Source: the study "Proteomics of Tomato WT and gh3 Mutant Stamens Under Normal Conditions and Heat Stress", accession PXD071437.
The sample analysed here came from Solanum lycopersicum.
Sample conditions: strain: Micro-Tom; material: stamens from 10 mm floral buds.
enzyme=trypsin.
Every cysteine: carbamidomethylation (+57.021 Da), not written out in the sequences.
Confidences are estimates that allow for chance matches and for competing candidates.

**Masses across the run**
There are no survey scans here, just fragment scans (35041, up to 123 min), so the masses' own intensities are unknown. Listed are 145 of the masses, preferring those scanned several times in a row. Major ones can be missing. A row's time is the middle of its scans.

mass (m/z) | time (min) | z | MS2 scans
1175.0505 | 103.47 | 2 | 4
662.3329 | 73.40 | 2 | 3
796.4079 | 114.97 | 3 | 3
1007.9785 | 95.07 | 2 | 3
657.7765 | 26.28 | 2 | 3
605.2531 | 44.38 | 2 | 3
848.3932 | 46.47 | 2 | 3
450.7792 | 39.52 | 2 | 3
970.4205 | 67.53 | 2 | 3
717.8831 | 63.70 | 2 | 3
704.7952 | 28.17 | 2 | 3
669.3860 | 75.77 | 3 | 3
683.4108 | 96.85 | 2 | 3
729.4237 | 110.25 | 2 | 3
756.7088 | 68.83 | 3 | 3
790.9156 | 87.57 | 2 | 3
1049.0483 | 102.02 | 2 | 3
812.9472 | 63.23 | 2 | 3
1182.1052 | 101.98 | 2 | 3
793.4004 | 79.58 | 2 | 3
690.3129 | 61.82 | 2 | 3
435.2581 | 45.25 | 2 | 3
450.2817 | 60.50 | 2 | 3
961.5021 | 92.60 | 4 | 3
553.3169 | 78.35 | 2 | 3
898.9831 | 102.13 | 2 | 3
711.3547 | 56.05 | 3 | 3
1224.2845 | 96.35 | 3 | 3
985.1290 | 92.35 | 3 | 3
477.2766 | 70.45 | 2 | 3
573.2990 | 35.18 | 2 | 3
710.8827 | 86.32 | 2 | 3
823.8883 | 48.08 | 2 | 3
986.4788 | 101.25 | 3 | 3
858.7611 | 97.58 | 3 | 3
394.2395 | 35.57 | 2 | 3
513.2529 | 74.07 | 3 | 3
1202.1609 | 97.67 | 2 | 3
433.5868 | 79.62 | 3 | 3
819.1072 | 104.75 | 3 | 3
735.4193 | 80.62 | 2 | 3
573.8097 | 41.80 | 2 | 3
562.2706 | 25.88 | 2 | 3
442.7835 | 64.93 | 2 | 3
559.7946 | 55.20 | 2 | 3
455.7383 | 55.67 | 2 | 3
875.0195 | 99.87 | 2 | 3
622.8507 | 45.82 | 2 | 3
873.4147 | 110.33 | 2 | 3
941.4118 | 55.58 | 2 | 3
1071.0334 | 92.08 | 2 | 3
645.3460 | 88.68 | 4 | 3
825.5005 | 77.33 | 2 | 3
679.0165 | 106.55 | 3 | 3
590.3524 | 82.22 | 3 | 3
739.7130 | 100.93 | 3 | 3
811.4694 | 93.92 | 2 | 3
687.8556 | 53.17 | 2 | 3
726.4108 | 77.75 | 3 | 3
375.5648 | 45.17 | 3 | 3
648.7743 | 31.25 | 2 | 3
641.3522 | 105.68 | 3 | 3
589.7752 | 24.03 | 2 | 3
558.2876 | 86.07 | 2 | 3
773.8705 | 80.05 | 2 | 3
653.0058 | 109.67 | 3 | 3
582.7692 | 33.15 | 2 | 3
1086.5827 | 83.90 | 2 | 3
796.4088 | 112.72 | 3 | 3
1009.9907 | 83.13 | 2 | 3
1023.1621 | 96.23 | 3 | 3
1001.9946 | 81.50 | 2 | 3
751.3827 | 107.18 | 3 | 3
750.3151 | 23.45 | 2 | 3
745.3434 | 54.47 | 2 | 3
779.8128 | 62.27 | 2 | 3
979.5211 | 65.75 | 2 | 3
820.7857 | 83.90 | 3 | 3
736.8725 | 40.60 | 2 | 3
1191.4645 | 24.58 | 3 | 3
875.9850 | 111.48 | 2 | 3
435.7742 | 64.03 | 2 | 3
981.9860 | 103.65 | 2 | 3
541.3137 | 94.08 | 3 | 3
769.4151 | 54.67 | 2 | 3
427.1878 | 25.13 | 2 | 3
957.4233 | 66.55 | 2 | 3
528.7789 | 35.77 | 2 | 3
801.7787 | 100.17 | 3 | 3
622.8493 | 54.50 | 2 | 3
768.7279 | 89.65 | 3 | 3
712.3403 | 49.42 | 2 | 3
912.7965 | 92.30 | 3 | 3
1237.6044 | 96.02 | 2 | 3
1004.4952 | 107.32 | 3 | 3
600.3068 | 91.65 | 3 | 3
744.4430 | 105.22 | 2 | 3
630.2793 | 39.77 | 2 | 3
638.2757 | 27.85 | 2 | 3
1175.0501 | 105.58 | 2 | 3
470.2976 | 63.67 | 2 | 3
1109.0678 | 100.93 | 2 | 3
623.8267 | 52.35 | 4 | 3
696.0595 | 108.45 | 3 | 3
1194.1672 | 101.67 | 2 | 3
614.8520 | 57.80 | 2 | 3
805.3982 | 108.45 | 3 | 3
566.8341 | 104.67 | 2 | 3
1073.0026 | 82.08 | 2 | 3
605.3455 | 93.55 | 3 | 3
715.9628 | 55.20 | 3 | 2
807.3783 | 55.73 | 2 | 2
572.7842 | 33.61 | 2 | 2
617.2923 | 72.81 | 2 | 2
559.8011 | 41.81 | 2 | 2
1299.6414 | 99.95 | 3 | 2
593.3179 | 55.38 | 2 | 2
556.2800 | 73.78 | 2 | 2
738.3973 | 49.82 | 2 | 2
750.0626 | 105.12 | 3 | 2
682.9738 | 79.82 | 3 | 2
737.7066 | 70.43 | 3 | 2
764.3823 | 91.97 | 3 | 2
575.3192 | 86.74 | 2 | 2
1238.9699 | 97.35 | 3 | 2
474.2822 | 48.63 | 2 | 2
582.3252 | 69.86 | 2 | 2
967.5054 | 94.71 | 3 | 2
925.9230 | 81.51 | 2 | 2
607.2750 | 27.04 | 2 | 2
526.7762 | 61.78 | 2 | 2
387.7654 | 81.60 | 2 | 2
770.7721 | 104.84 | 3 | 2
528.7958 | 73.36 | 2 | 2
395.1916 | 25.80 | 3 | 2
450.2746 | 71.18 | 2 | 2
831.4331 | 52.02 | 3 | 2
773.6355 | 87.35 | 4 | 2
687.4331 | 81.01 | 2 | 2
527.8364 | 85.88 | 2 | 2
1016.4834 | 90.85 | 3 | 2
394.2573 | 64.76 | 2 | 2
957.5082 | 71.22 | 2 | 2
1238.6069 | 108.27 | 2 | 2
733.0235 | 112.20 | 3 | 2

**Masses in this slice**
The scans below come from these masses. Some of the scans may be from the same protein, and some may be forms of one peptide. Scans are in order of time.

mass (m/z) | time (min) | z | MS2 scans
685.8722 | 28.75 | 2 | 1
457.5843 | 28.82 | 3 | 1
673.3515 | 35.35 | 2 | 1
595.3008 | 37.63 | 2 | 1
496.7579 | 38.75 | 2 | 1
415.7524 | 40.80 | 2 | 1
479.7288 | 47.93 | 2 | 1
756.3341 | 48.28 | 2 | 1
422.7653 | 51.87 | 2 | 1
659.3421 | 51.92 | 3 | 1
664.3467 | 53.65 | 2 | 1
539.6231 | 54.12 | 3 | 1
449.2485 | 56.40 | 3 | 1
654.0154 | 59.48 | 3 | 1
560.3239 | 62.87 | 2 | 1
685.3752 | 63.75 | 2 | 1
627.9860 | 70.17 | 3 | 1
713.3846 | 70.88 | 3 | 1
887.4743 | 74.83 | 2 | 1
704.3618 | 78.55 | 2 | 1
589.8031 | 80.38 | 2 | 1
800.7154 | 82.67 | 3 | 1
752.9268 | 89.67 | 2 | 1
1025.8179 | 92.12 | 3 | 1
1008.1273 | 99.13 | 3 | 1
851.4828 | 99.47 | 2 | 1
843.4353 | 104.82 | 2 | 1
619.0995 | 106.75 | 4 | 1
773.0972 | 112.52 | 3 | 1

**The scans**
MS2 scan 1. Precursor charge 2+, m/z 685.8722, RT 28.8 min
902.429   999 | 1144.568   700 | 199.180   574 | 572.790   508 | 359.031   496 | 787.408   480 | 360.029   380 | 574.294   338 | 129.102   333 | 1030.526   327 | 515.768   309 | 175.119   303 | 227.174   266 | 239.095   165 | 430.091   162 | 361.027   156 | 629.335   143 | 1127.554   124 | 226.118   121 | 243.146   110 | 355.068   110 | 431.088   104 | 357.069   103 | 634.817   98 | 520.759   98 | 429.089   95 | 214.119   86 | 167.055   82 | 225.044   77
Interpretation: IINKDNVQEAAR
How sure: very strong
Other contenders: n/a
Protein: Glucose-1-phosphate adenylyltransferase small subunit, chloroplastic (Q42882)
Peak labels: 175.119 is y1, 199.180 is a2, 214.119 is int(NV), 227.174 is b2, 243.146 is int(NK), 515.768 is y9^2+, 572.790 is y10^2+, 574.294 is y5, 629.335 is y11^2+, 787.408 is y7, 902.429 is y8, 1030.526 is y9, 1127.554 is y10-17, 1144.568 is y10

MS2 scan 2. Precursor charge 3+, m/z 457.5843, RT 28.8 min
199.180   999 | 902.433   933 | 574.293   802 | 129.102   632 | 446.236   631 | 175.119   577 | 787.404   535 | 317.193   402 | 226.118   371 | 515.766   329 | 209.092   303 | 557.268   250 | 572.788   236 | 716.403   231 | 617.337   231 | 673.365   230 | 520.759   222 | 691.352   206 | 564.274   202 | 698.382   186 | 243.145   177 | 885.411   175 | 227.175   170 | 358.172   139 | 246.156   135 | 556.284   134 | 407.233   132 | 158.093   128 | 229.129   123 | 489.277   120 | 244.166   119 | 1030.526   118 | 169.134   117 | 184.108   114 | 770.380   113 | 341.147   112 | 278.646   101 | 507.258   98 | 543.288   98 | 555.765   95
The same neutral mass as scan 1, at another charge and at about the same time. Shared peaks include that scan's b2, y1, y5, y7, y8, y9, y9^2+ and y10^2+.
Interpretation: IINKDNVQEAAR
How sure: very strong
Other contenders: n/a
Protein: Glucose-1-phosphate adenylyltransferase small subunit, chloroplastic (Q42882)
Peak labels: 158.093 is y1-17, 175.119 is y1, 199.180 is a2, 227.175 is b2, 229.129 is y2-17, 243.145 is int(NK), 246.156 is y2, 278.646 is y5-18^2+, 317.193 is y3, 358.172 is int(NKD), 446.236 is y4, 507.258 is y9-17^2+, 515.766 is y9^2+, 556.284 is y5-18, 557.268 is y5-17, 564.274 is y10-17^2+, 572.788 is y10^2+, 574.293 is y5, 673.365 is y6, 698.382 is b6, 770.380 is y7-17, 787.404 is y7, 885.411 is y8-17, 902.433 is y8, 1030.526 is y9

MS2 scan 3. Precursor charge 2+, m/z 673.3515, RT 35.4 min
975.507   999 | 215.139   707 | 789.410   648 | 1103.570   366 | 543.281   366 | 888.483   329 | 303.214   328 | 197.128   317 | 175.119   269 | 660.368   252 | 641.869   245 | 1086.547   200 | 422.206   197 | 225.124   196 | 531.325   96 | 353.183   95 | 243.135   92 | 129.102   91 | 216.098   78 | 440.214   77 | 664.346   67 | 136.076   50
Interpretation: EIQSVEEVEKR
How sure: very strong
Other contenders: n/a
Protein: Endoplasmic reticulum transmembrane protein (A0A3Q7FNM9)
Peak labels: 175.119 is y1, 215.139 is a2, 216.098 is int(QS), 225.124 is b2-18, 243.135 is b2, 303.214 is y2, 353.183 is b3-18, 440.214 is b4-18, 531.325 is y4, 543.281 is y9-18^2+, 660.368 is y5, 664.346 is precursor-18^2+, 789.410 is y6, 888.483 is y7, 975.507 is y8, 1086.547 is y9-17, 1103.570 is y9

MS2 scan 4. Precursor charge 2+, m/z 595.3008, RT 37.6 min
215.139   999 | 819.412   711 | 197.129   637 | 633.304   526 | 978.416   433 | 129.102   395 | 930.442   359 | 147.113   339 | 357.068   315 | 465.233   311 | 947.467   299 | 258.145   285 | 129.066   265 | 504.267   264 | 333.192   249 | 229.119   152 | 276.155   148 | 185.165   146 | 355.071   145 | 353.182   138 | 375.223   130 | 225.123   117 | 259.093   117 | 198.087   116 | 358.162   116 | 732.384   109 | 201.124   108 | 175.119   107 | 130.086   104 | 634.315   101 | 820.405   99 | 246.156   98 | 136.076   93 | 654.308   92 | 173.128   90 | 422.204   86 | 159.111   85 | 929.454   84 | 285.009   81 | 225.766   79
Against scan 3, this peptide measures about 156.10 Da lighter. Shifted by that mass: that scan's y2 to 147.113 (y1 here), y4 to 375.223 (y3 here), y5 to 504.267 (y4 here), y6 to 633.304 (y5 here), y8 to 819.412 (y7 here).
Interpretation: EIQSVEEVEK
How sure: very strong
Other contenders: n/a
Protein: Endoplasmic reticulum transmembrane protein (A0A3Q7FNM9)
Peak labels: 129.102 is y1-18, 130.086 is y1-17, 147.113 is y1, 201.124 is int(VE-28), 215.139 is a2, 225.123 is b2-18, 229.119 is int(VE), 258.145 is y2-18, 259.093 is int(EE), 276.155 is y2, 353.182 is b3-18, 358.162 is int(VEE), 375.223 is y3, 465.233 is y8-18^2+, 504.267 is y4, 633.304 is y5, 819.412 is y7, 929.454 is y8-18, 930.442 is y8-17, 947.467 is y8

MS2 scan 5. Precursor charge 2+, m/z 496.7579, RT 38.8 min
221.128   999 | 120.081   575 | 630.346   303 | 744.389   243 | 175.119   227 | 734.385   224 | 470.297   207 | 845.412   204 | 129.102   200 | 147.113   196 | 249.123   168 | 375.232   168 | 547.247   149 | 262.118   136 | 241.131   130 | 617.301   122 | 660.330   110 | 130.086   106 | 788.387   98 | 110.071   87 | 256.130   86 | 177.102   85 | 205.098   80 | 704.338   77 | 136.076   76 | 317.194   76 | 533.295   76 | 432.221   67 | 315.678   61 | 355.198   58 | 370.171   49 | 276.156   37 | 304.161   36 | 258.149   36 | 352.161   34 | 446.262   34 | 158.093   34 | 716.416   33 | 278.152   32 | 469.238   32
Interpretation: TFNPSAVEK
How sure: very strong
Other contenders: n/a
Protein: valine--tRNA ligase (LOC101250918, A0A3Q7HVX8)
Peak labels: 120.081 is immonium F, 129.102 is y1-18, 130.086 is y1-17, 147.113 is y1, 221.128 is a2, 249.123 is b2, 256.130 is int(PSA), 276.156 is y2, 315.678 is y6^2+, 355.198 is int(PSAV), 370.171 is int(NPSA), 446.262 is y4, 533.295 is y5, 547.247 is b5, 630.346 is y6, 744.389 is y7
Apparently also in the isolation window: FGGAIDDAAR (2+), giving 175.119 is y1, 205.098 is b2, 262.118 is b3, 317.194 is y3, 432.221 is y4, 660.330 is y6, 788.387 is y8, 845.412 is y9

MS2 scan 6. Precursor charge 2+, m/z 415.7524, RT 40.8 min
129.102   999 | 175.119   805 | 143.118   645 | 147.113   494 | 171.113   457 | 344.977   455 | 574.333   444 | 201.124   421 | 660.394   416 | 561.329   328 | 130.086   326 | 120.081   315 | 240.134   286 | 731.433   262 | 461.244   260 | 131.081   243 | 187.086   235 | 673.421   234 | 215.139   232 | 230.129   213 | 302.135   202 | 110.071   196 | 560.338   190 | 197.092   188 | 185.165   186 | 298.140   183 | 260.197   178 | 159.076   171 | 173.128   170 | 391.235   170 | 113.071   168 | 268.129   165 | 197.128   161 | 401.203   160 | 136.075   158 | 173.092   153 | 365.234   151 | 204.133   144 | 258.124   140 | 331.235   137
Interpretation: VAVTEALK
How sure: very strong
Other contenders: n/a
Protein: valine--tRNA ligase (LOC101250918, A0A3Q7HVX8)
Peak labels: 129.102 is y1-18, 130.086 is y1-17, 143.118 is a2, 147.113 is y1, 171.113 is b2, 260.197 is y2, 302.135 is int(TEA), 331.235 is y3, 401.203 is int(AVTE), 561.329 is y5, 660.394 is y6, 731.433 is y7

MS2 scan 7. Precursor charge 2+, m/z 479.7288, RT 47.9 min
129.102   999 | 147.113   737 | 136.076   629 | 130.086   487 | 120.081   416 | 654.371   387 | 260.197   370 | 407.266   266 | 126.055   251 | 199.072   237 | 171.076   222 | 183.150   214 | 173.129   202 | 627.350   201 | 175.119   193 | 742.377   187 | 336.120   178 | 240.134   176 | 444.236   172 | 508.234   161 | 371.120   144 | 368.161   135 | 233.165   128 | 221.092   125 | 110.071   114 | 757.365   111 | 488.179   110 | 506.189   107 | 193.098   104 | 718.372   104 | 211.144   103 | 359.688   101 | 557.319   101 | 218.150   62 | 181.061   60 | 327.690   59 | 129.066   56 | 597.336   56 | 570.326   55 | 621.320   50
Interpretation: ESDGYFIK
How sure: very strong
Other contenders: n/a
Protein: a variant or close relative of Glucose-1-phosphate adenylyltransferase small subunit, chloroplastic (Q42882)
Peak labels: 120.081 is immonium F, 129.102 is y1-18, 130.086 is y1-17, 136.076 is immonium Y, 147.113 is y1, 193.098 is int(GY-28), 199.072 is b2-18, 221.092 is int(GY), 260.197 is y2, 336.120 is int(DGY), 368.161 is int(GYF), 371.120 is b4-18, 407.266 is y3, 570.326 is y4, 627.350 is y5, 742.377 is y6

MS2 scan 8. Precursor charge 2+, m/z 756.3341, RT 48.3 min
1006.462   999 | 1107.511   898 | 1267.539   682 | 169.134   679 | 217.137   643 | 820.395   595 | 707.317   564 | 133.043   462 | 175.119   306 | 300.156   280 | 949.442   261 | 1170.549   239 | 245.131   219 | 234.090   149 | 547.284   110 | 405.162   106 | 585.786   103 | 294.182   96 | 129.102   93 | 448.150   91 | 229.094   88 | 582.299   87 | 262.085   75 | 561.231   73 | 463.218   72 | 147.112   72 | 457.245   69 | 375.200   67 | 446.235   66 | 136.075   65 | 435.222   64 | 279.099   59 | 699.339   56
Interpretation: LMCTGEICTAAER
How sure: very strong
Other contenders: n/a
Protein: Endoplasmic reticulum transmembrane protein (A0A3Q7FNM9)
Peak labels: 133.043 is immonium C(cam), 175.119 is y1, 217.137 is a2, 234.090 is int(CT-28), 245.131 is b2, 262.085 is int(CT), 300.156 is int(GEI), 375.200 is y3, 405.162 is b3, 446.235 is y4, 448.150 is int(CTGE), 547.284 is y5, 707.317 is y6, 820.395 is y7, 949.442 is y8, 1006.462 is y9, 1107.511 is y10, 1267.539 is y11

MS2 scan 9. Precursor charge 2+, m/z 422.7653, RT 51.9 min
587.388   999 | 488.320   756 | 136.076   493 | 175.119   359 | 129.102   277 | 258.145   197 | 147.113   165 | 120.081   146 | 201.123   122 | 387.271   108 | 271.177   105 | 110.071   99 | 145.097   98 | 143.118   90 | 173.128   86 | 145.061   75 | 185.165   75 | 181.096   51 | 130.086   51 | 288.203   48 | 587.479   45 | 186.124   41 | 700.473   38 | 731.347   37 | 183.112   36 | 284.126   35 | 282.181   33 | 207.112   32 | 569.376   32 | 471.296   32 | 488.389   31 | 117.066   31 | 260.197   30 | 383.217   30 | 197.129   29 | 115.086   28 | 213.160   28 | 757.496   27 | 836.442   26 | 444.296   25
Interpretation: SGIVTVIR
How sure: very strong
Other contenders: n/a
Protein: a variant or close relative of Glucose-1-phosphate adenylyltransferase small subunit, chloroplastic (Q42882)
Peak labels: 117.066 is a2, 145.061 is b2, 173.128 is int(VT-28), 175.119 is y1, 183.112 is int(VT-18), 185.165 is int(IV-28), 201.123 is int(VT), 213.160 is int(IV), 258.145 is b3, 271.177 is y2-17, 288.203 is y2, 387.271 is y3, 471.296 is y4-17, 488.320 is y4, 569.376 is y5-18, 587.388 is y5, 700.473 is y6, 757.496 is y7

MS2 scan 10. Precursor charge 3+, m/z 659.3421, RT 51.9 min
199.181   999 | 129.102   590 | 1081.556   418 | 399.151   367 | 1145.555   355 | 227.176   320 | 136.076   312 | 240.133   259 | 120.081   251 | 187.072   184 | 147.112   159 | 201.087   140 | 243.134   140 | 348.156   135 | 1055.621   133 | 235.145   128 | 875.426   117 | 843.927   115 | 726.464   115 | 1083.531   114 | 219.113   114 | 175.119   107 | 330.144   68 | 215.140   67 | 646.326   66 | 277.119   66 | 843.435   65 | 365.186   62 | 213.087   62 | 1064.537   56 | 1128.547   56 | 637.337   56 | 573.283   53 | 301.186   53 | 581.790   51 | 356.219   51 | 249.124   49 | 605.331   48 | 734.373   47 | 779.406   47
Interpretation: IIEFAEKPQGEQLQAM(ox)K
How sure: strong
Other contenders: n/a
Protein: Glucose-1-phosphate adenylyltransferase small subunit, chloroplastic (Q42882)
Peak labels: 120.081 is immonium F, 129.102 is y1-18, 147.112 is y1, 187.072 is int(GE), 199.181 is a2, 201.087 is int(AE), 215.140 is int(IE-28), 219.113 is int(FA), 227.176 is b2, 243.134 is int(IE), 277.119 is y2-17, 301.186 is y3-64, 348.156 is y3-17, 356.219 is b3, 365.186 is y3, 573.283 is y10^2+, 605.331 is y11-64^2+, 637.337 is y11^2+, 734.373 is y6, 875.426 is y15^2+, 1081.556 is y10-64, 1128.547 is y10-17, 1145.555 is y10

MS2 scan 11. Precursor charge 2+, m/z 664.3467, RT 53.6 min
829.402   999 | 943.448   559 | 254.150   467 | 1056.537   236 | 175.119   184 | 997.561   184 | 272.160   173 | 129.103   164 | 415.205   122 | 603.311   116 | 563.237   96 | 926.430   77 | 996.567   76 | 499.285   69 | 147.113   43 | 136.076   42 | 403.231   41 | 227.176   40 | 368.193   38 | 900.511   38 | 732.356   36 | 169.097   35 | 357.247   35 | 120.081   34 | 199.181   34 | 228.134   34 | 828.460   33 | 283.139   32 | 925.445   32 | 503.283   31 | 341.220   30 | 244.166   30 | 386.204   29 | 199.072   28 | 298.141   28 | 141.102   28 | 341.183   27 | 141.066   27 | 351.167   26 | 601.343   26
Interpretation: GTIINPEAEVER
How sure: very strong
Other contenders: n/a
Protein: valine--tRNA ligase (LOC101250918, A0A3Q7HVX8)
Peak labels: 141.066 is b2-18, 175.119 is y1, 199.181 is int(II-28), 227.176 is int(II), 228.134 is int(IN), 244.166 is a3, 254.150 is b3-18, 272.160 is b3, 298.141 is int(PEA), 341.220 is int(IIN), 386.204 is y3-17, 403.231 is y3, 415.205 is y7^2+, 499.285 is b5, 603.311 is y5, 732.356 is y6, 829.402 is y7, 925.445 is b9, 926.430 is y8-17, 943.448 is y8, 1056.537 is y9

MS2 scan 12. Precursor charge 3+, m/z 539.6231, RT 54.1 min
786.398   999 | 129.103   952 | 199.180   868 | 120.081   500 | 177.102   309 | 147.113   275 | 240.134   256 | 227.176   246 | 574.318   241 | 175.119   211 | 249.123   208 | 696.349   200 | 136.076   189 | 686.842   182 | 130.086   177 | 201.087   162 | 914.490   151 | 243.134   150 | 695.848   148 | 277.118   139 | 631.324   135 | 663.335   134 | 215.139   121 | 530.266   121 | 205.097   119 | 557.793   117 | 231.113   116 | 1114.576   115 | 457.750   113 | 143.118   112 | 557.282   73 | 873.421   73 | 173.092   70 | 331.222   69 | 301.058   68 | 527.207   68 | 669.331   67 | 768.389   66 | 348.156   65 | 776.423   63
Interpretation: IIEFAEKPDGEQLK
How sure: very strong
Other contenders: n/a
Protein: a variant or close relative of Glucose-1-phosphate adenylyltransferase small subunit, chloroplastic (Q42882)
Peak labels: 120.081 is immonium F, 129.103 is y1-18, 130.086 is y1-17, 147.113 is y1, 173.092 is int(AE-28), 199.180 is a2, 201.087 is int(AE), 215.139 is int(IE-28), 227.176 is b2, 243.134 is int(IE), 249.123 is int(EF-28), 277.118 is int(EF), 348.156 is int(EFA), 457.750 is y8^2+, 527.207 is int(PDGEQ), 557.793 is y10^2+, 574.318 is b5, 631.324 is y11^2+, 686.842 is y12-18^2+, 695.848 is y12^2+, 696.349 is y12^2+ 13C, 768.389 is y7-18, 786.398 is y7, 914.490 is y8, 1114.576 is y10

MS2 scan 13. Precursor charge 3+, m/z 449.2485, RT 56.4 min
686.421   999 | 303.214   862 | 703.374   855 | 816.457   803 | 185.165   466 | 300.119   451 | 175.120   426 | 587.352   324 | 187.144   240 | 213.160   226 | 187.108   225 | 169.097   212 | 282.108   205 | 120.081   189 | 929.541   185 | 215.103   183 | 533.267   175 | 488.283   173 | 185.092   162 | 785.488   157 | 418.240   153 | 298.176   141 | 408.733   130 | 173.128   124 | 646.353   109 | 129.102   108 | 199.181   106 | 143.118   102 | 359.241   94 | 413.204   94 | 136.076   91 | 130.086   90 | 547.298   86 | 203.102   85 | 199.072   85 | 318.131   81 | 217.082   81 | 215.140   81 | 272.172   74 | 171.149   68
Interpretation: VDTTILGLDDKR
How sure: very strong
Other contenders: n/a
Protein: Glucose-1-phosphate adenylyltransferase small subunit, chloroplastic (Q42882)
Peak labels: 175.120 is y1, 185.092 is int(TT-18), 187.108 is a2, 187.144 is int(TI-28), 199.072 is int(DT-18), 203.102 is int(TT), 215.103 is b2, 215.140 is int(TI), 217.082 is int(DT), 300.119 is int(DTT-18), 303.214 is y2, 318.131 is int(DTT), 408.733 is y7^2+, 418.240 is y3, 533.267 is y4, 646.353 is y5, 703.374 is y6, 816.457 is y7, 929.541 is y8
Apparently also in the isolation window: IVVVEAIR (2+), giving 213.160 is b2, 359.241 is y3, 488.283 is y4, 587.352 is y5, 686.421 is y6, 785.488 is y7

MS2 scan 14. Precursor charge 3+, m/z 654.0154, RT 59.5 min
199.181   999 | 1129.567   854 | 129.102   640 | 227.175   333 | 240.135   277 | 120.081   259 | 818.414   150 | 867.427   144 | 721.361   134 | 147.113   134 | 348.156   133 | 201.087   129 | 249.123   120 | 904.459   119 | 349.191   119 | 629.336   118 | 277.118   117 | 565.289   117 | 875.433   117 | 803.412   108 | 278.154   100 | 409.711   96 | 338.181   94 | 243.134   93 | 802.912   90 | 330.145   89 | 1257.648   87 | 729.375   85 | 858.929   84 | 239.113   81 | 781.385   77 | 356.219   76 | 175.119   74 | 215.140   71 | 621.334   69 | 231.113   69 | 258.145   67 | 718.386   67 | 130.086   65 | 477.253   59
Compared with scan 10, the neutral mass is about 15.98 Da lighter. Recurring here: that scan's b2, b3 and y1. Moved by the same mass, divided by the ion's charge: scan 10's y6 to 718.386, y10 to 1129.567, y10^2+ to 565.289, y11^2+ to 629.336, y15^2+ to 867.427.
Interpretation: IIEFAEKPQGEQLQAMK
How sure: strong
Other contenders: n/a
Protein: Glucose-1-phosphate adenylyltransferase small subunit, chloroplastic (Q42882)
Peak labels: 120.081 is immonium F, 129.102 is y1-18, 130.086 is y1-17, 147.113 is y1, 199.181 is a2, 201.087 is int(AE), 215.140 is int(IE-28), 227.175 is b2, 240.135 is int(EK-18), 243.134 is int(IE), 249.123 is int(EF-28), 258.145 is int(EK), 277.118 is int(EF), 278.154 is y2, 330.145 is int(EFA-18), 348.156 is int(EFA), 349.191 is y3, 356.219 is b3, 477.253 is y4, 565.289 is y10^2+, 629.336 is y11^2+, 718.386 is y6, 729.375 is y13^2+, 802.912 is y14^2+, 803.412 is y14^2+ 13C, 858.929 is y15-17^2+, 867.427 is y15^2+, 904.459 is y8, 1129.567 is y10

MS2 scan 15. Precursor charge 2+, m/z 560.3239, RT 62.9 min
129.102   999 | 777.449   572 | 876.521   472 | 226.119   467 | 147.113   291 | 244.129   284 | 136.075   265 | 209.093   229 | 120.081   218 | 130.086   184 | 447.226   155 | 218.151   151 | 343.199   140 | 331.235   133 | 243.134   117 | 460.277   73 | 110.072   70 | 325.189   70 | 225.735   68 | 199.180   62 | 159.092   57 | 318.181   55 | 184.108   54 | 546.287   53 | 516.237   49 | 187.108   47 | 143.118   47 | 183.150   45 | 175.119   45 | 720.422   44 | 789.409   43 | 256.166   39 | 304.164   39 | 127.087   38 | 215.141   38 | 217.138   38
Interpretation: DKVGFLEIAK
How sure: very strong
Other contenders: n/a
Protein: DM2 domain-containing protein (LOC101249284, A0A3Q7HGT6)
Peak labels: 120.081 is immonium F, 129.102 is y1-18, 130.086 is y1-17, 147.113 is y1, 215.141 is int(LE-28), 218.151 is y2, 226.119 is b2-18, 243.134 is int(LE), 244.129 is b2, 304.164 is int(VGF), 318.181 is int(GFL), 325.189 is b3-18, 331.235 is y3, 343.199 is b3, 447.226 is int(GFLE), 460.277 is y4, 720.422 is y6, 777.449 is y7, 789.409 is b7, 876.521 is y8

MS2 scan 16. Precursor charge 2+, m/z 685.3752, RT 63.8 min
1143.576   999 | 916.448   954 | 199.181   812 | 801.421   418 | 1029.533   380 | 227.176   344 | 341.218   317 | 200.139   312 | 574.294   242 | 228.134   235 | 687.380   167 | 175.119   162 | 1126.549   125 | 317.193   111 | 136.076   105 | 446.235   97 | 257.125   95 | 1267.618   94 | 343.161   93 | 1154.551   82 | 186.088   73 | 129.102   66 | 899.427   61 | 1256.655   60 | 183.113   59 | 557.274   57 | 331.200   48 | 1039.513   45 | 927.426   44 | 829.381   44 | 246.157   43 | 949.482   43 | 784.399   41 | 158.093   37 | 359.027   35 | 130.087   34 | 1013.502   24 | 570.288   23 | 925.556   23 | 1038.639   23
Interpretation: IINIDNIQEAAR
How sure: very strong
Other contenders: n/a
Protein: a variant or close relative of Glucose-1-phosphate adenylyltransferase small subunit, chloroplastic (Q42882)
Peak labels: 158.093 is y1-17, 175.119 is y1, 199.181 is a2, 200.139 is int(IN-28), 227.176 is b2, 228.134 is int(IN), 246.157 is y2, 317.193 is y3, 341.218 is b3, 343.161 is int(NID), 446.235 is y4, 574.294 is y5, 687.380 is y6, 784.399 is y7-17, 801.421 is y7, 899.427 is y8-17, 916.448 is y8, 1029.533 is y9, 1126.549 is y10-17, 1143.576 is y10, 1256.655 is y11

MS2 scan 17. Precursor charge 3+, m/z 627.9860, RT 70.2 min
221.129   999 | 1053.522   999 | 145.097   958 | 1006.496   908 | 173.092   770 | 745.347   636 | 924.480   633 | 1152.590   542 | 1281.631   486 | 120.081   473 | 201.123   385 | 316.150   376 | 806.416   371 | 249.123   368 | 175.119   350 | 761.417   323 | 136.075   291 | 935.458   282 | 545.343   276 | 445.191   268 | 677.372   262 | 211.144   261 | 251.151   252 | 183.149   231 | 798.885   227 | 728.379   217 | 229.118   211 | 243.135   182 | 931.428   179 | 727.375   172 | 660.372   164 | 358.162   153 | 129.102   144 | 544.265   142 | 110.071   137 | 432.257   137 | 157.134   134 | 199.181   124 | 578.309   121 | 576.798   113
Interpretation: TAISDIEVEYTDIKER
How sure: very strong
Other contenders: n/a
Protein: valine--tRNA ligase (LOC101250918, A0A3Q7HVX8)
Peak labels: 136.075 is immonium Y, 145.097 is a2, 173.092 is b2, 175.119 is y1, 201.123 is int(IS), 229.118 is int(DI), 243.135 is int(IE), 316.150 is int(ISD), 358.162 is int(DIE), 432.257 is y3, 445.191 is int(SDIE), 545.343 is y4, 576.798 is y9^2+, 660.372 is y5, 761.417 is y6, 798.885 is y13^2+, 924.480 is y7, 1053.522 is y8, 1152.590 is y9, 1281.631 is y10

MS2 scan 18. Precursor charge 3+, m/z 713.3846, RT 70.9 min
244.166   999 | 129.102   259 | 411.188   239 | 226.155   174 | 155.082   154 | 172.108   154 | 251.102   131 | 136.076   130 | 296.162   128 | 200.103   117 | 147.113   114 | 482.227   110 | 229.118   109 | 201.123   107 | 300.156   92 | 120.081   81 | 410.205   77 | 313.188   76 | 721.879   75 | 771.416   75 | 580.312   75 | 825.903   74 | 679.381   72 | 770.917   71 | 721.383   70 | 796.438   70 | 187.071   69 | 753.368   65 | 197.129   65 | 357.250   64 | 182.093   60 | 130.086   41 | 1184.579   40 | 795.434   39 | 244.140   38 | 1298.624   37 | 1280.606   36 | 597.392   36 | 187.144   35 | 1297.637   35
Interpretation: QALDAVVDEDNQKLEIIPK
How sure: strong
Other contenders: n/a
Protein: valine--tRNA ligase (LOC101250918, A0A3Q7HVX8)
Peak labels: 129.102 is y1-18, 130.086 is y1-17, 147.113 is y1, 172.108 is a2, 182.093 is b2-18, 187.071 is int(DA), 200.103 is b2, 201.123 is int(LD-28), 226.155 is y2-18, 229.118 is int(LD), 244.166 is y2, 296.162 is b3-17, 300.156 is int(ALD), 313.188 is b3, 357.250 is y3, 410.205 is b4-18, 411.188 is b4-17, 482.227 is b5-17, 580.312 is b6-18, 679.381 is b7-18, 721.383 is y12^2+, 721.879 is y12^2+ 13C, 770.917 is y13^2+, 771.416 is y13^2+ 13C, 825.903 is b15-18^2+

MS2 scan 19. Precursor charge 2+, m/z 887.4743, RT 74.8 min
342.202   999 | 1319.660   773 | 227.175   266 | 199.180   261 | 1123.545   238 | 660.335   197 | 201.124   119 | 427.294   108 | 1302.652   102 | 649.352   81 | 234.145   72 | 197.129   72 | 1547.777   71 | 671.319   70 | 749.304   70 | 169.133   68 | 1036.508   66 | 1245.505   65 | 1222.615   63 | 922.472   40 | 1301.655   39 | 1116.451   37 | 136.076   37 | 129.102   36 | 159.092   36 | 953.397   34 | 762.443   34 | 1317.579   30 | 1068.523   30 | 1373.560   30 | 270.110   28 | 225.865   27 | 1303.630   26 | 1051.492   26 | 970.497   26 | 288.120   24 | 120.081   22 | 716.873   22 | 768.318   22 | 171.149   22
Interpretation: LIDIPVSNCINSTISK
How sure: very strong
Other contenders: n/a
Protein: a variant or close relative of Glucose-1-phosphate adenylyltransferase small subunit, chloroplastic (Q42882)
Peak labels: 129.102 is y1-18, 169.133 is int(PV-28), 197.129 is int(PV), 199.180 is a2, 201.124 is int(IS), 227.175 is b2, 234.145 is y2, 342.202 is b3, 649.352 is y6, 660.335 is y12^2+, 671.319 is int(PVSNCI), 716.873 is y13^2+, 762.443 is y7, 922.472 is y8, 1036.508 is y9, 1123.545 is y10, 1222.615 is y11, 1301.655 is y12-18, 1302.652 is y12-17, 1319.660 is y12, 1547.777 is y14

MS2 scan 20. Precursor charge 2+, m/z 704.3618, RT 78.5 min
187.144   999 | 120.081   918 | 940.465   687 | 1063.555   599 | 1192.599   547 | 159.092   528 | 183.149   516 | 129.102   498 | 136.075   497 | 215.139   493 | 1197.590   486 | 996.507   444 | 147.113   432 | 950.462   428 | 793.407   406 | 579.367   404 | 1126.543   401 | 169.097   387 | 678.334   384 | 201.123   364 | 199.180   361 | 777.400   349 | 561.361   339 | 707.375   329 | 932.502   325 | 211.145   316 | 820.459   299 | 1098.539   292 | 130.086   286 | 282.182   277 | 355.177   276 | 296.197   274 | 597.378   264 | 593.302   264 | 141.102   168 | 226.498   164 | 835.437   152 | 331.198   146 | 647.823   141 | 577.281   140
Interpretation: IPAWYVTLSDDK
How sure: very strong
Other contenders: n/a
Protein: valine--tRNA ligase (LOC101250918, A0A3Q7HVX8)
Peak labels: 129.102 is y1-18, 130.086 is y1-17, 136.075 is immonium Y, 147.113 is y1, 159.092 is immonium W, 183.149 is a2, 211.145 is b2, 282.182 is b3, 355.177 is int(PAW), 577.281 is y5, 647.823 is y11^2+, 678.334 is y6, 777.400 is y7, 940.465 is y8, 1126.543 is y9, 1197.590 is y10

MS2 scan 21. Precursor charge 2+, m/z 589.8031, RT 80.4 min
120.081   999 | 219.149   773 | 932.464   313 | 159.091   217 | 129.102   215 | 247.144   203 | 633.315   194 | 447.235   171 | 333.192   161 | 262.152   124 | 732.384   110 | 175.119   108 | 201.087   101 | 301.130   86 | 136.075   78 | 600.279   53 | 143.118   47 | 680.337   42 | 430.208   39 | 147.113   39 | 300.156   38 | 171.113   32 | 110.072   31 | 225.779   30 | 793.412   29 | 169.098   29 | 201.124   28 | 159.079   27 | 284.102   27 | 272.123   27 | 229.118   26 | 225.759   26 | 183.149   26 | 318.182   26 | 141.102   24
Interpretation: FVAEVWNWK
How sure: very strong
Other contenders: n/a
Protein: valine--tRNA ligase (LOC101250918, A0A3Q7HVX8)
Peak labels: 120.081 is immonium F, 129.102 is y1-18, 143.118 is int(VA-28), 147.113 is y1, 159.091 is immonium W, 171.113 is int(VA), 201.087 is int(AE), 201.124 is int(EV-28), 219.149 is a2, 229.118 is int(EV), 247.144 is b2, 300.156 is int(VAE), 301.130 is int(WN), 318.182 is b3, 333.192 is y2, 430.208 is y3-17, 447.235 is y3, 633.315 is y4, 932.464 is y7

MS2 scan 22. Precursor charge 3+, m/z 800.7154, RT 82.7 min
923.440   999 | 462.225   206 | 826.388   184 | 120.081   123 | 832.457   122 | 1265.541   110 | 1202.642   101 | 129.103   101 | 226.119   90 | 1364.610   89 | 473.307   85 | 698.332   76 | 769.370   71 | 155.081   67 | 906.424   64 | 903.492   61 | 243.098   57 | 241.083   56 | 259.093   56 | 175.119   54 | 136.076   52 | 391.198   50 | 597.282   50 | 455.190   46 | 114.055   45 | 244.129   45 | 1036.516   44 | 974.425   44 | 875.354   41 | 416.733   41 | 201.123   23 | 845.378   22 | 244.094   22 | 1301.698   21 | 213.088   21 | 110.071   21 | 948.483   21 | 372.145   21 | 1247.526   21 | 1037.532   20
Interpretation: DKFPGANDFGSEVIPGATSFGMR
How sure: very strong
Other contenders: n/a
Protein: a variant or close relative of Glucose-1-phosphate adenylyltransferase small subunit, chloroplastic (Q42882)
Peak labels: 114.055 is b2-17^2+, 120.081 is immonium F, 155.081 is int(PG), 175.119 is y1, 226.119 is b2-18, 244.129 is b2, 391.198 is b3, 455.190 is int(PGAND), 462.225 is y9^2+, 597.282 is y5, 698.332 is y6, 769.370 is y7, 826.388 is y8, 845.378 is b8, 923.440 is y9, 1036.516 is y10, 1247.526 is b12-18, 1265.541 is b12, 1364.610 is b13

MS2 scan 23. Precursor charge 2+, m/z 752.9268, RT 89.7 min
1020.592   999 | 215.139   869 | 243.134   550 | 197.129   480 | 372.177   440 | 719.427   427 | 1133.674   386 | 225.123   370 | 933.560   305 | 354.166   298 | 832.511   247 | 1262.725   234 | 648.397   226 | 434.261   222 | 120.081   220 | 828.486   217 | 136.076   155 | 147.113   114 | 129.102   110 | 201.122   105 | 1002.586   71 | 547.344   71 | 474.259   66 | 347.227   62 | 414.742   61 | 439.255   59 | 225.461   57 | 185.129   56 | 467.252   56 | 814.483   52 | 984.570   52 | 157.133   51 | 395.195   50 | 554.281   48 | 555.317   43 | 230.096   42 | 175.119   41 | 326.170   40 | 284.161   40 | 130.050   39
Interpretation: ELEISTLATLSSLK
How sure: very strong
Other contenders: n/a
Protein: valine--tRNA ligase (LOC101250918, A0A3Q7HVX8)
Peak labels: 129.102 is y1-18, 147.113 is y1, 157.133 is int(LA-28), 185.129 is int(LA), 201.122 is int(IS), 215.139 is a2, 225.123 is b2-18, 243.134 is b2, 347.227 is y3, 354.166 is b3-18, 372.177 is b3, 434.261 is y4, 467.252 is b4-18, 547.344 is y5, 554.281 is b5-18, 648.397 is y6, 719.427 is y7, 832.511 is y8, 933.560 is y9, 1002.586 is y10-18, 1020.592 is y10, 1133.674 is y11, 1262.725 is y12

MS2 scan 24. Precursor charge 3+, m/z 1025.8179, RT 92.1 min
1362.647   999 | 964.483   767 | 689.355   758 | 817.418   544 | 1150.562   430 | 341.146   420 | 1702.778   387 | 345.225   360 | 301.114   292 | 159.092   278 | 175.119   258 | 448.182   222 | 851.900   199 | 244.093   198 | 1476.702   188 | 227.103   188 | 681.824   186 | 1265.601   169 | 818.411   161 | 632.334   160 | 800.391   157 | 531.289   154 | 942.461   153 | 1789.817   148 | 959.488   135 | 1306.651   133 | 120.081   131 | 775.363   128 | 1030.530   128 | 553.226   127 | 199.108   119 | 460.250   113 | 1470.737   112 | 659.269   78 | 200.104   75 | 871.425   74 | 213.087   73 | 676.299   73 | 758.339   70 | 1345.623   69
Interpretation: NEGFVEVLAAQQSPENPDWFQGTADAVR
How sure: very strong
Other contenders: n/a
Protein: Glucose-1-phosphate adenylyltransferase small subunit, chloroplastic (Q42882)
Peak labels: 120.081 is immonium F, 159.092 is immonium W, 175.119 is y1, 199.108 is int(PE-28), 200.104 is int(AQ), 213.087 is int(PD), 227.103 is int(PE), 244.093 is b2, 301.114 is b3, 341.146 is int(PEN), 345.225 is y3, 448.182 is b4, 460.250 is y4, 531.289 is y5, 553.226 is int(PENPD), 632.334 is y6, 659.269 is b6-17, 676.299 is b6, 681.824 is y12^2+, 689.355 is y7, 758.339 is b7-17, 775.363 is b7, 800.391 is y8-17, 817.418 is y8, 851.900 is y15^2+, 871.425 is b8-17, 942.461 is b9-17, 959.488 is b9, 964.483 is y9, 1030.530 is b10, 1150.562 is y10, 1265.601 is y11, 1345.623 is y12-17, 1362.647 is y12, 1470.737 is b14, 1476.702 is y13, 1702.778 is y15, 1789.817 is y16

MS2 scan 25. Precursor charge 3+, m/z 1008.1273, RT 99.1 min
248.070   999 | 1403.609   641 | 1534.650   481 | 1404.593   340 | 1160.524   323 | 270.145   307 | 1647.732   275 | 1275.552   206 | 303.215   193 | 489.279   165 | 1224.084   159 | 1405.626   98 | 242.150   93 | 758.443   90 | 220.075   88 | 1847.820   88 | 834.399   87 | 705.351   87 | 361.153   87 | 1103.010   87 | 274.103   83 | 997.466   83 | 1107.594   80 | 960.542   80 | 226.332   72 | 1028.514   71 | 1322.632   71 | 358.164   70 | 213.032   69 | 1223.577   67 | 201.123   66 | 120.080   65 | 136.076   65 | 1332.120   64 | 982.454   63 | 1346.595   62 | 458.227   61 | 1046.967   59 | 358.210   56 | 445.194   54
Interpretation: SCISEGAIIEDSLLMGADYYETDADRK
How sure: very strong
Other contenders: n/a
Protein: a variant or close relative of Glucose-1-phosphate adenylyltransferase small subunit, chloroplastic (Q42882)
Peak labels: 136.076 is immonium Y, 201.123 is int(IS), 220.075 is a2, 242.150 is int(GAI), 248.070 is b2, 274.103 is int(SEG), 303.215 is y2, 358.164 is int(IED), 361.153 is b3, 445.194 is int(IEDS), 489.279 is y4, 705.351 is y6, 834.399 is y7, 997.466 is y8, 1103.010 is y19^2+, 1160.524 is y9, 1223.577 is y22^2+, 1224.084 is y22^2+ 13C, 1275.552 is y10, 1346.595 is y11, 1403.609 is y12, 1534.650 is y13, 1647.732 is y14

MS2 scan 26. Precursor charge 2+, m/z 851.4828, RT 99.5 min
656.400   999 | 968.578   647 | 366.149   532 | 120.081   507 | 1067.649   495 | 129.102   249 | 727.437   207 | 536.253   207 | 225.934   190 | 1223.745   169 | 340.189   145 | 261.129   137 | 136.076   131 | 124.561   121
Interpretation: FAM(ox)LGVVGAIAPEILGK
How sure: strong
Other contenders: n/a
Protein: Chlorophyll a-b binding protein, chloroplastic (LOC101265617, A0A3Q7JSZ2)
Peak labels: 120.081 is immonium F, 129.102 is y1-18, 261.129 is int(M(ox)L), 340.189 is int(PEI), 366.149 is b3, 536.253 is b5, 656.400 is y6, 727.437 is y7, 968.578 is y10, 1067.649 is y11, 1223.745 is y13

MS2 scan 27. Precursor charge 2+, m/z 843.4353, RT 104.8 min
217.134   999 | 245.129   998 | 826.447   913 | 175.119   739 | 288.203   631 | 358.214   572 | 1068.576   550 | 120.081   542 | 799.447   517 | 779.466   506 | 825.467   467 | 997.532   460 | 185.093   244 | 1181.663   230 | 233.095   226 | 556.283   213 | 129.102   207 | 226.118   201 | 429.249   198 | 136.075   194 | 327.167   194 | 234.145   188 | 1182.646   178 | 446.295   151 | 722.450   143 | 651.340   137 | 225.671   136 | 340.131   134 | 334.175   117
Interpretation: EMPFIASMGIYVISK
How sure: very strong
Other contenders: n/a
Protein: Glucose-1-phosphate adenylyltransferase small subunit, chloroplastic (Q42882)
Peak labels: 120.081 is immonium F, 129.102 is y1-18, 136.075 is immonium Y, 233.095 is a2, 234.145 is y2, 334.175 is int(GIY), 340.131 is b3-18, 358.214 is int(PFI), 429.249 is int(PFIA), 446.295 is y4, 722.450 is y6, 779.466 is y7, 997.532 is y9, 1068.576 is y10, 1181.663 is y11

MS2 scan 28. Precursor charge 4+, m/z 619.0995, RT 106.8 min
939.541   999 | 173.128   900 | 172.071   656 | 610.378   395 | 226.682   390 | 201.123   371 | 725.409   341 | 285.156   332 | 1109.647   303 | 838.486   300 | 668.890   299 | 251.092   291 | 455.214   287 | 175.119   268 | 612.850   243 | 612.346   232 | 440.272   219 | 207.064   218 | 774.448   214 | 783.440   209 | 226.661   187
Interpretation: SLGNVIDPLEVINGITLDGLHKR
How sure: strong
Other contenders: n/a
Protein: valine--tRNA ligase (LOC101250918, A0A3Q7HVX8)
Peak labels: 172.071 is int(GN), 173.128 is a2, 175.119 is y1, 201.123 is b2, 285.156 is int(LGN), 440.272 is y3, 455.214 is int(DPLE), 610.378 is y5, 612.346 is y11^2+, 612.850 is y11^2+ 13C, 668.890 is y12^2+, 725.409 is y6, 838.486 is y7, 939.541 is y8, 1109.647 is y10

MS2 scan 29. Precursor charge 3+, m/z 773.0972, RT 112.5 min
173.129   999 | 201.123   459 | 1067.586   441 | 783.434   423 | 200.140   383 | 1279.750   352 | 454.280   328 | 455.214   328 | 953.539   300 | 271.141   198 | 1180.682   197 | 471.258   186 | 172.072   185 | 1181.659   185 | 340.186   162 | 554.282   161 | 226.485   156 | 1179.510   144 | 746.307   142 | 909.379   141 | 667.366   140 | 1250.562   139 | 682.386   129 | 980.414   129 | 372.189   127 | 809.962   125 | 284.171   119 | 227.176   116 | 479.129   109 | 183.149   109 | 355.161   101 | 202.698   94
Against scan 28, the neutral mass is about 156.10 Da lighter. Recurring here: scan 28's b2. Shifted by that mass: scan 28's y3 to 284.171 (y2 here), y5 to 454.280 (y4 here), y7 to 682.386 (y6 here), y8 to 783.434 (y7 here), y10 to 953.539 (y9 here).
Interpretation: SLGNVIDPLEVINGITLDGLHK
How sure: very strong
Other contenders: n/a
Protein: valine--tRNA ligase (LOC101250918, A0A3Q7HVX8)
Peak labels: 172.072 is int(GN), 173.129 is a2, 201.123 is b2, 271.141 is int(GNV), 284.171 is y2, 340.186 is int(PLE), 355.161 is b4-17, 372.189 is b4, 454.280 is y4, 455.214 is int(DPLE), 471.258 is b5, 682.386 is y6, 783.434 is y7, 809.962 is y15^2+, 953.539 is y9, 1067.586 is y10, 1180.682 is y11, 1279.750 is y12

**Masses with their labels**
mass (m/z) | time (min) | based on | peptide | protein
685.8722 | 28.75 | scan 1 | IINKDNVQEAAR | Glucose-1-phosphate adenylyltransferase small subunit, chloroplastic (Q42882)
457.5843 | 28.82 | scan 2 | IINKDNVQEAAR | Glucose-1-phosphate adenylyltransferase small subunit, chloroplastic (Q42882)
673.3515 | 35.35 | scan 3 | EIQSVEEVEKR | Endoplasmic reticulum transmembrane protein (A0A3Q7FNM9)
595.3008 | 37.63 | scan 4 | EIQSVEEVEK | Endoplasmic reticulum transmembrane protein (A0A3Q7FNM9)
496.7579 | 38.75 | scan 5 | TFNPSAVEK | valine--tRNA ligase (A0A3Q7HVX8)
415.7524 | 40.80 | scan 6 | VAVTEALK | valine--tRNA ligase (A0A3Q7HVX8)
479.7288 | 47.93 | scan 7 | ESDGYFIK | a variant or close relative of Glucose-1-phosphate adenylyltransferase small subunit, chloroplastic (Q42882)
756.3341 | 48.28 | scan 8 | LMCTGEICTAAER | Endoplasmic reticulum transmembrane protein (A0A3Q7FNM9)
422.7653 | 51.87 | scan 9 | SGIVTVIR | a variant or close relative of Glucose-1-phosphate adenylyltransferase small subunit, chloroplastic (Q42882)
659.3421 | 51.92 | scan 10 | IIEFAEKPQGEQLQAM(ox)K | Glucose-1-phosphate adenylyltransferase small subunit, chloroplastic (Q42882)
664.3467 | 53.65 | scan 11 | GTIINPEAEVER | valine--tRNA ligase (A0A3Q7HVX8)
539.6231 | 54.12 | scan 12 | IIEFAEKPDGEQLK | a variant or close relative of Glucose-1-phosphate adenylyltransferase small subunit, chloroplastic (Q42882)
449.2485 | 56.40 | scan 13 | VDTTILGLDDKR | Glucose-1-phosphate adenylyltransferase small subunit, chloroplastic (Q42882)
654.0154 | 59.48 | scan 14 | IIEFAEKPQGEQLQAMK | Glucose-1-phosphate adenylyltransferase small subunit, chloroplastic (Q42882)
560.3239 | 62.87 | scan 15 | DKVGFLEIAK | DM2 domain-containing protein (A0A3Q7HGT6)
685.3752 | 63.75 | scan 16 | IINIDNIQEAAR | a variant or close relative of Glucose-1-phosphate adenylyltransferase small subunit, chloroplastic (Q42882)
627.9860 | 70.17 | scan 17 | TAISDIEVEYTDIKER | valine--tRNA ligase (A0A3Q7HVX8)
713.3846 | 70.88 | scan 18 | QALDAVVDEDNQKLEIIPK | valine--tRNA ligase (A0A3Q7HVX8)
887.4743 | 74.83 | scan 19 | LIDIPVSNCINSTISK | a variant or close relative of Glucose-1-phosphate adenylyltransferase small subunit, chloroplastic (Q42882)
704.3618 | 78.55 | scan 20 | IPAWYVTLSDDK | valine--tRNA ligase (A0A3Q7HVX8)
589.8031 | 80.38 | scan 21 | FVAEVWNWK | valine--tRNA ligase (A0A3Q7HVX8)
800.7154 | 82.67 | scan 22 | DKFPGANDFGSEVIPGATSFGMR | a variant or close relative of Glucose-1-phosphate adenylyltransferase small subunit, chloroplastic (Q42882)
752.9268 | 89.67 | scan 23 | ELEISTLATLSSLK | valine--tRNA ligase (A0A3Q7HVX8)
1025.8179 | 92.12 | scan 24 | NEGFVEVLAAQQSPENPDWFQGTADAVR | Glucose-1-phosphate adenylyltransferase small subunit, chloroplastic (Q42882)
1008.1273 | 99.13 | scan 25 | SCISEGAIIEDSLLMGADYYETDADRK | a variant or close relative of Glucose-1-phosphate adenylyltransferase small subunit, chloroplastic (Q42882)
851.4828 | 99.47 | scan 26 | FAM(ox)LGVVGAIAPEILGK | Chlorophyll a-b binding protein, chloroplastic (A0A3Q7JSZ2)
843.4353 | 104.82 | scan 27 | EMPFIASMGIYVISK | Glucose-1-phosphate adenylyltransferase small subunit, chloroplastic (Q42882)
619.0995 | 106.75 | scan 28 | SLGNVIDPLEVINGITLDGLHKR | valine--tRNA ligase (A0A3Q7HVX8)
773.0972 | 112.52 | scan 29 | SLGNVIDPLEVINGITLDGLHK | valine--tRNA ligase (A0A3Q7HVX8)

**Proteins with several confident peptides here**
- Scans 1, 2, 7, 9, 10, 12, 13, 14, 16, 19, 22, 24, 25 and 27: 12 peptides of Glucose-1-phosphate adenylyltransferase small subunit, chloroplastic (Q42882) or of its close relatives.
- Scans 3, 4 and 8: 3 peptides of Endoplasmic reticulum transmembrane protein (A0A3Q7FNM9). These scans cover residues 103-115 and 151-161 of its 165 residues.
- Scans 5, 6, 11, 17, 18, 20, 21, 23, 28 and 29: 10 peptides of valine--tRNA ligase (LOC101250918, A0A3Q7HVX8). These scans cover residues 109-117, 215-223, 286-301, 441-448, 491-509, 537-548, 670-692, 959-972 and 1001-1012 of its 1076 residues.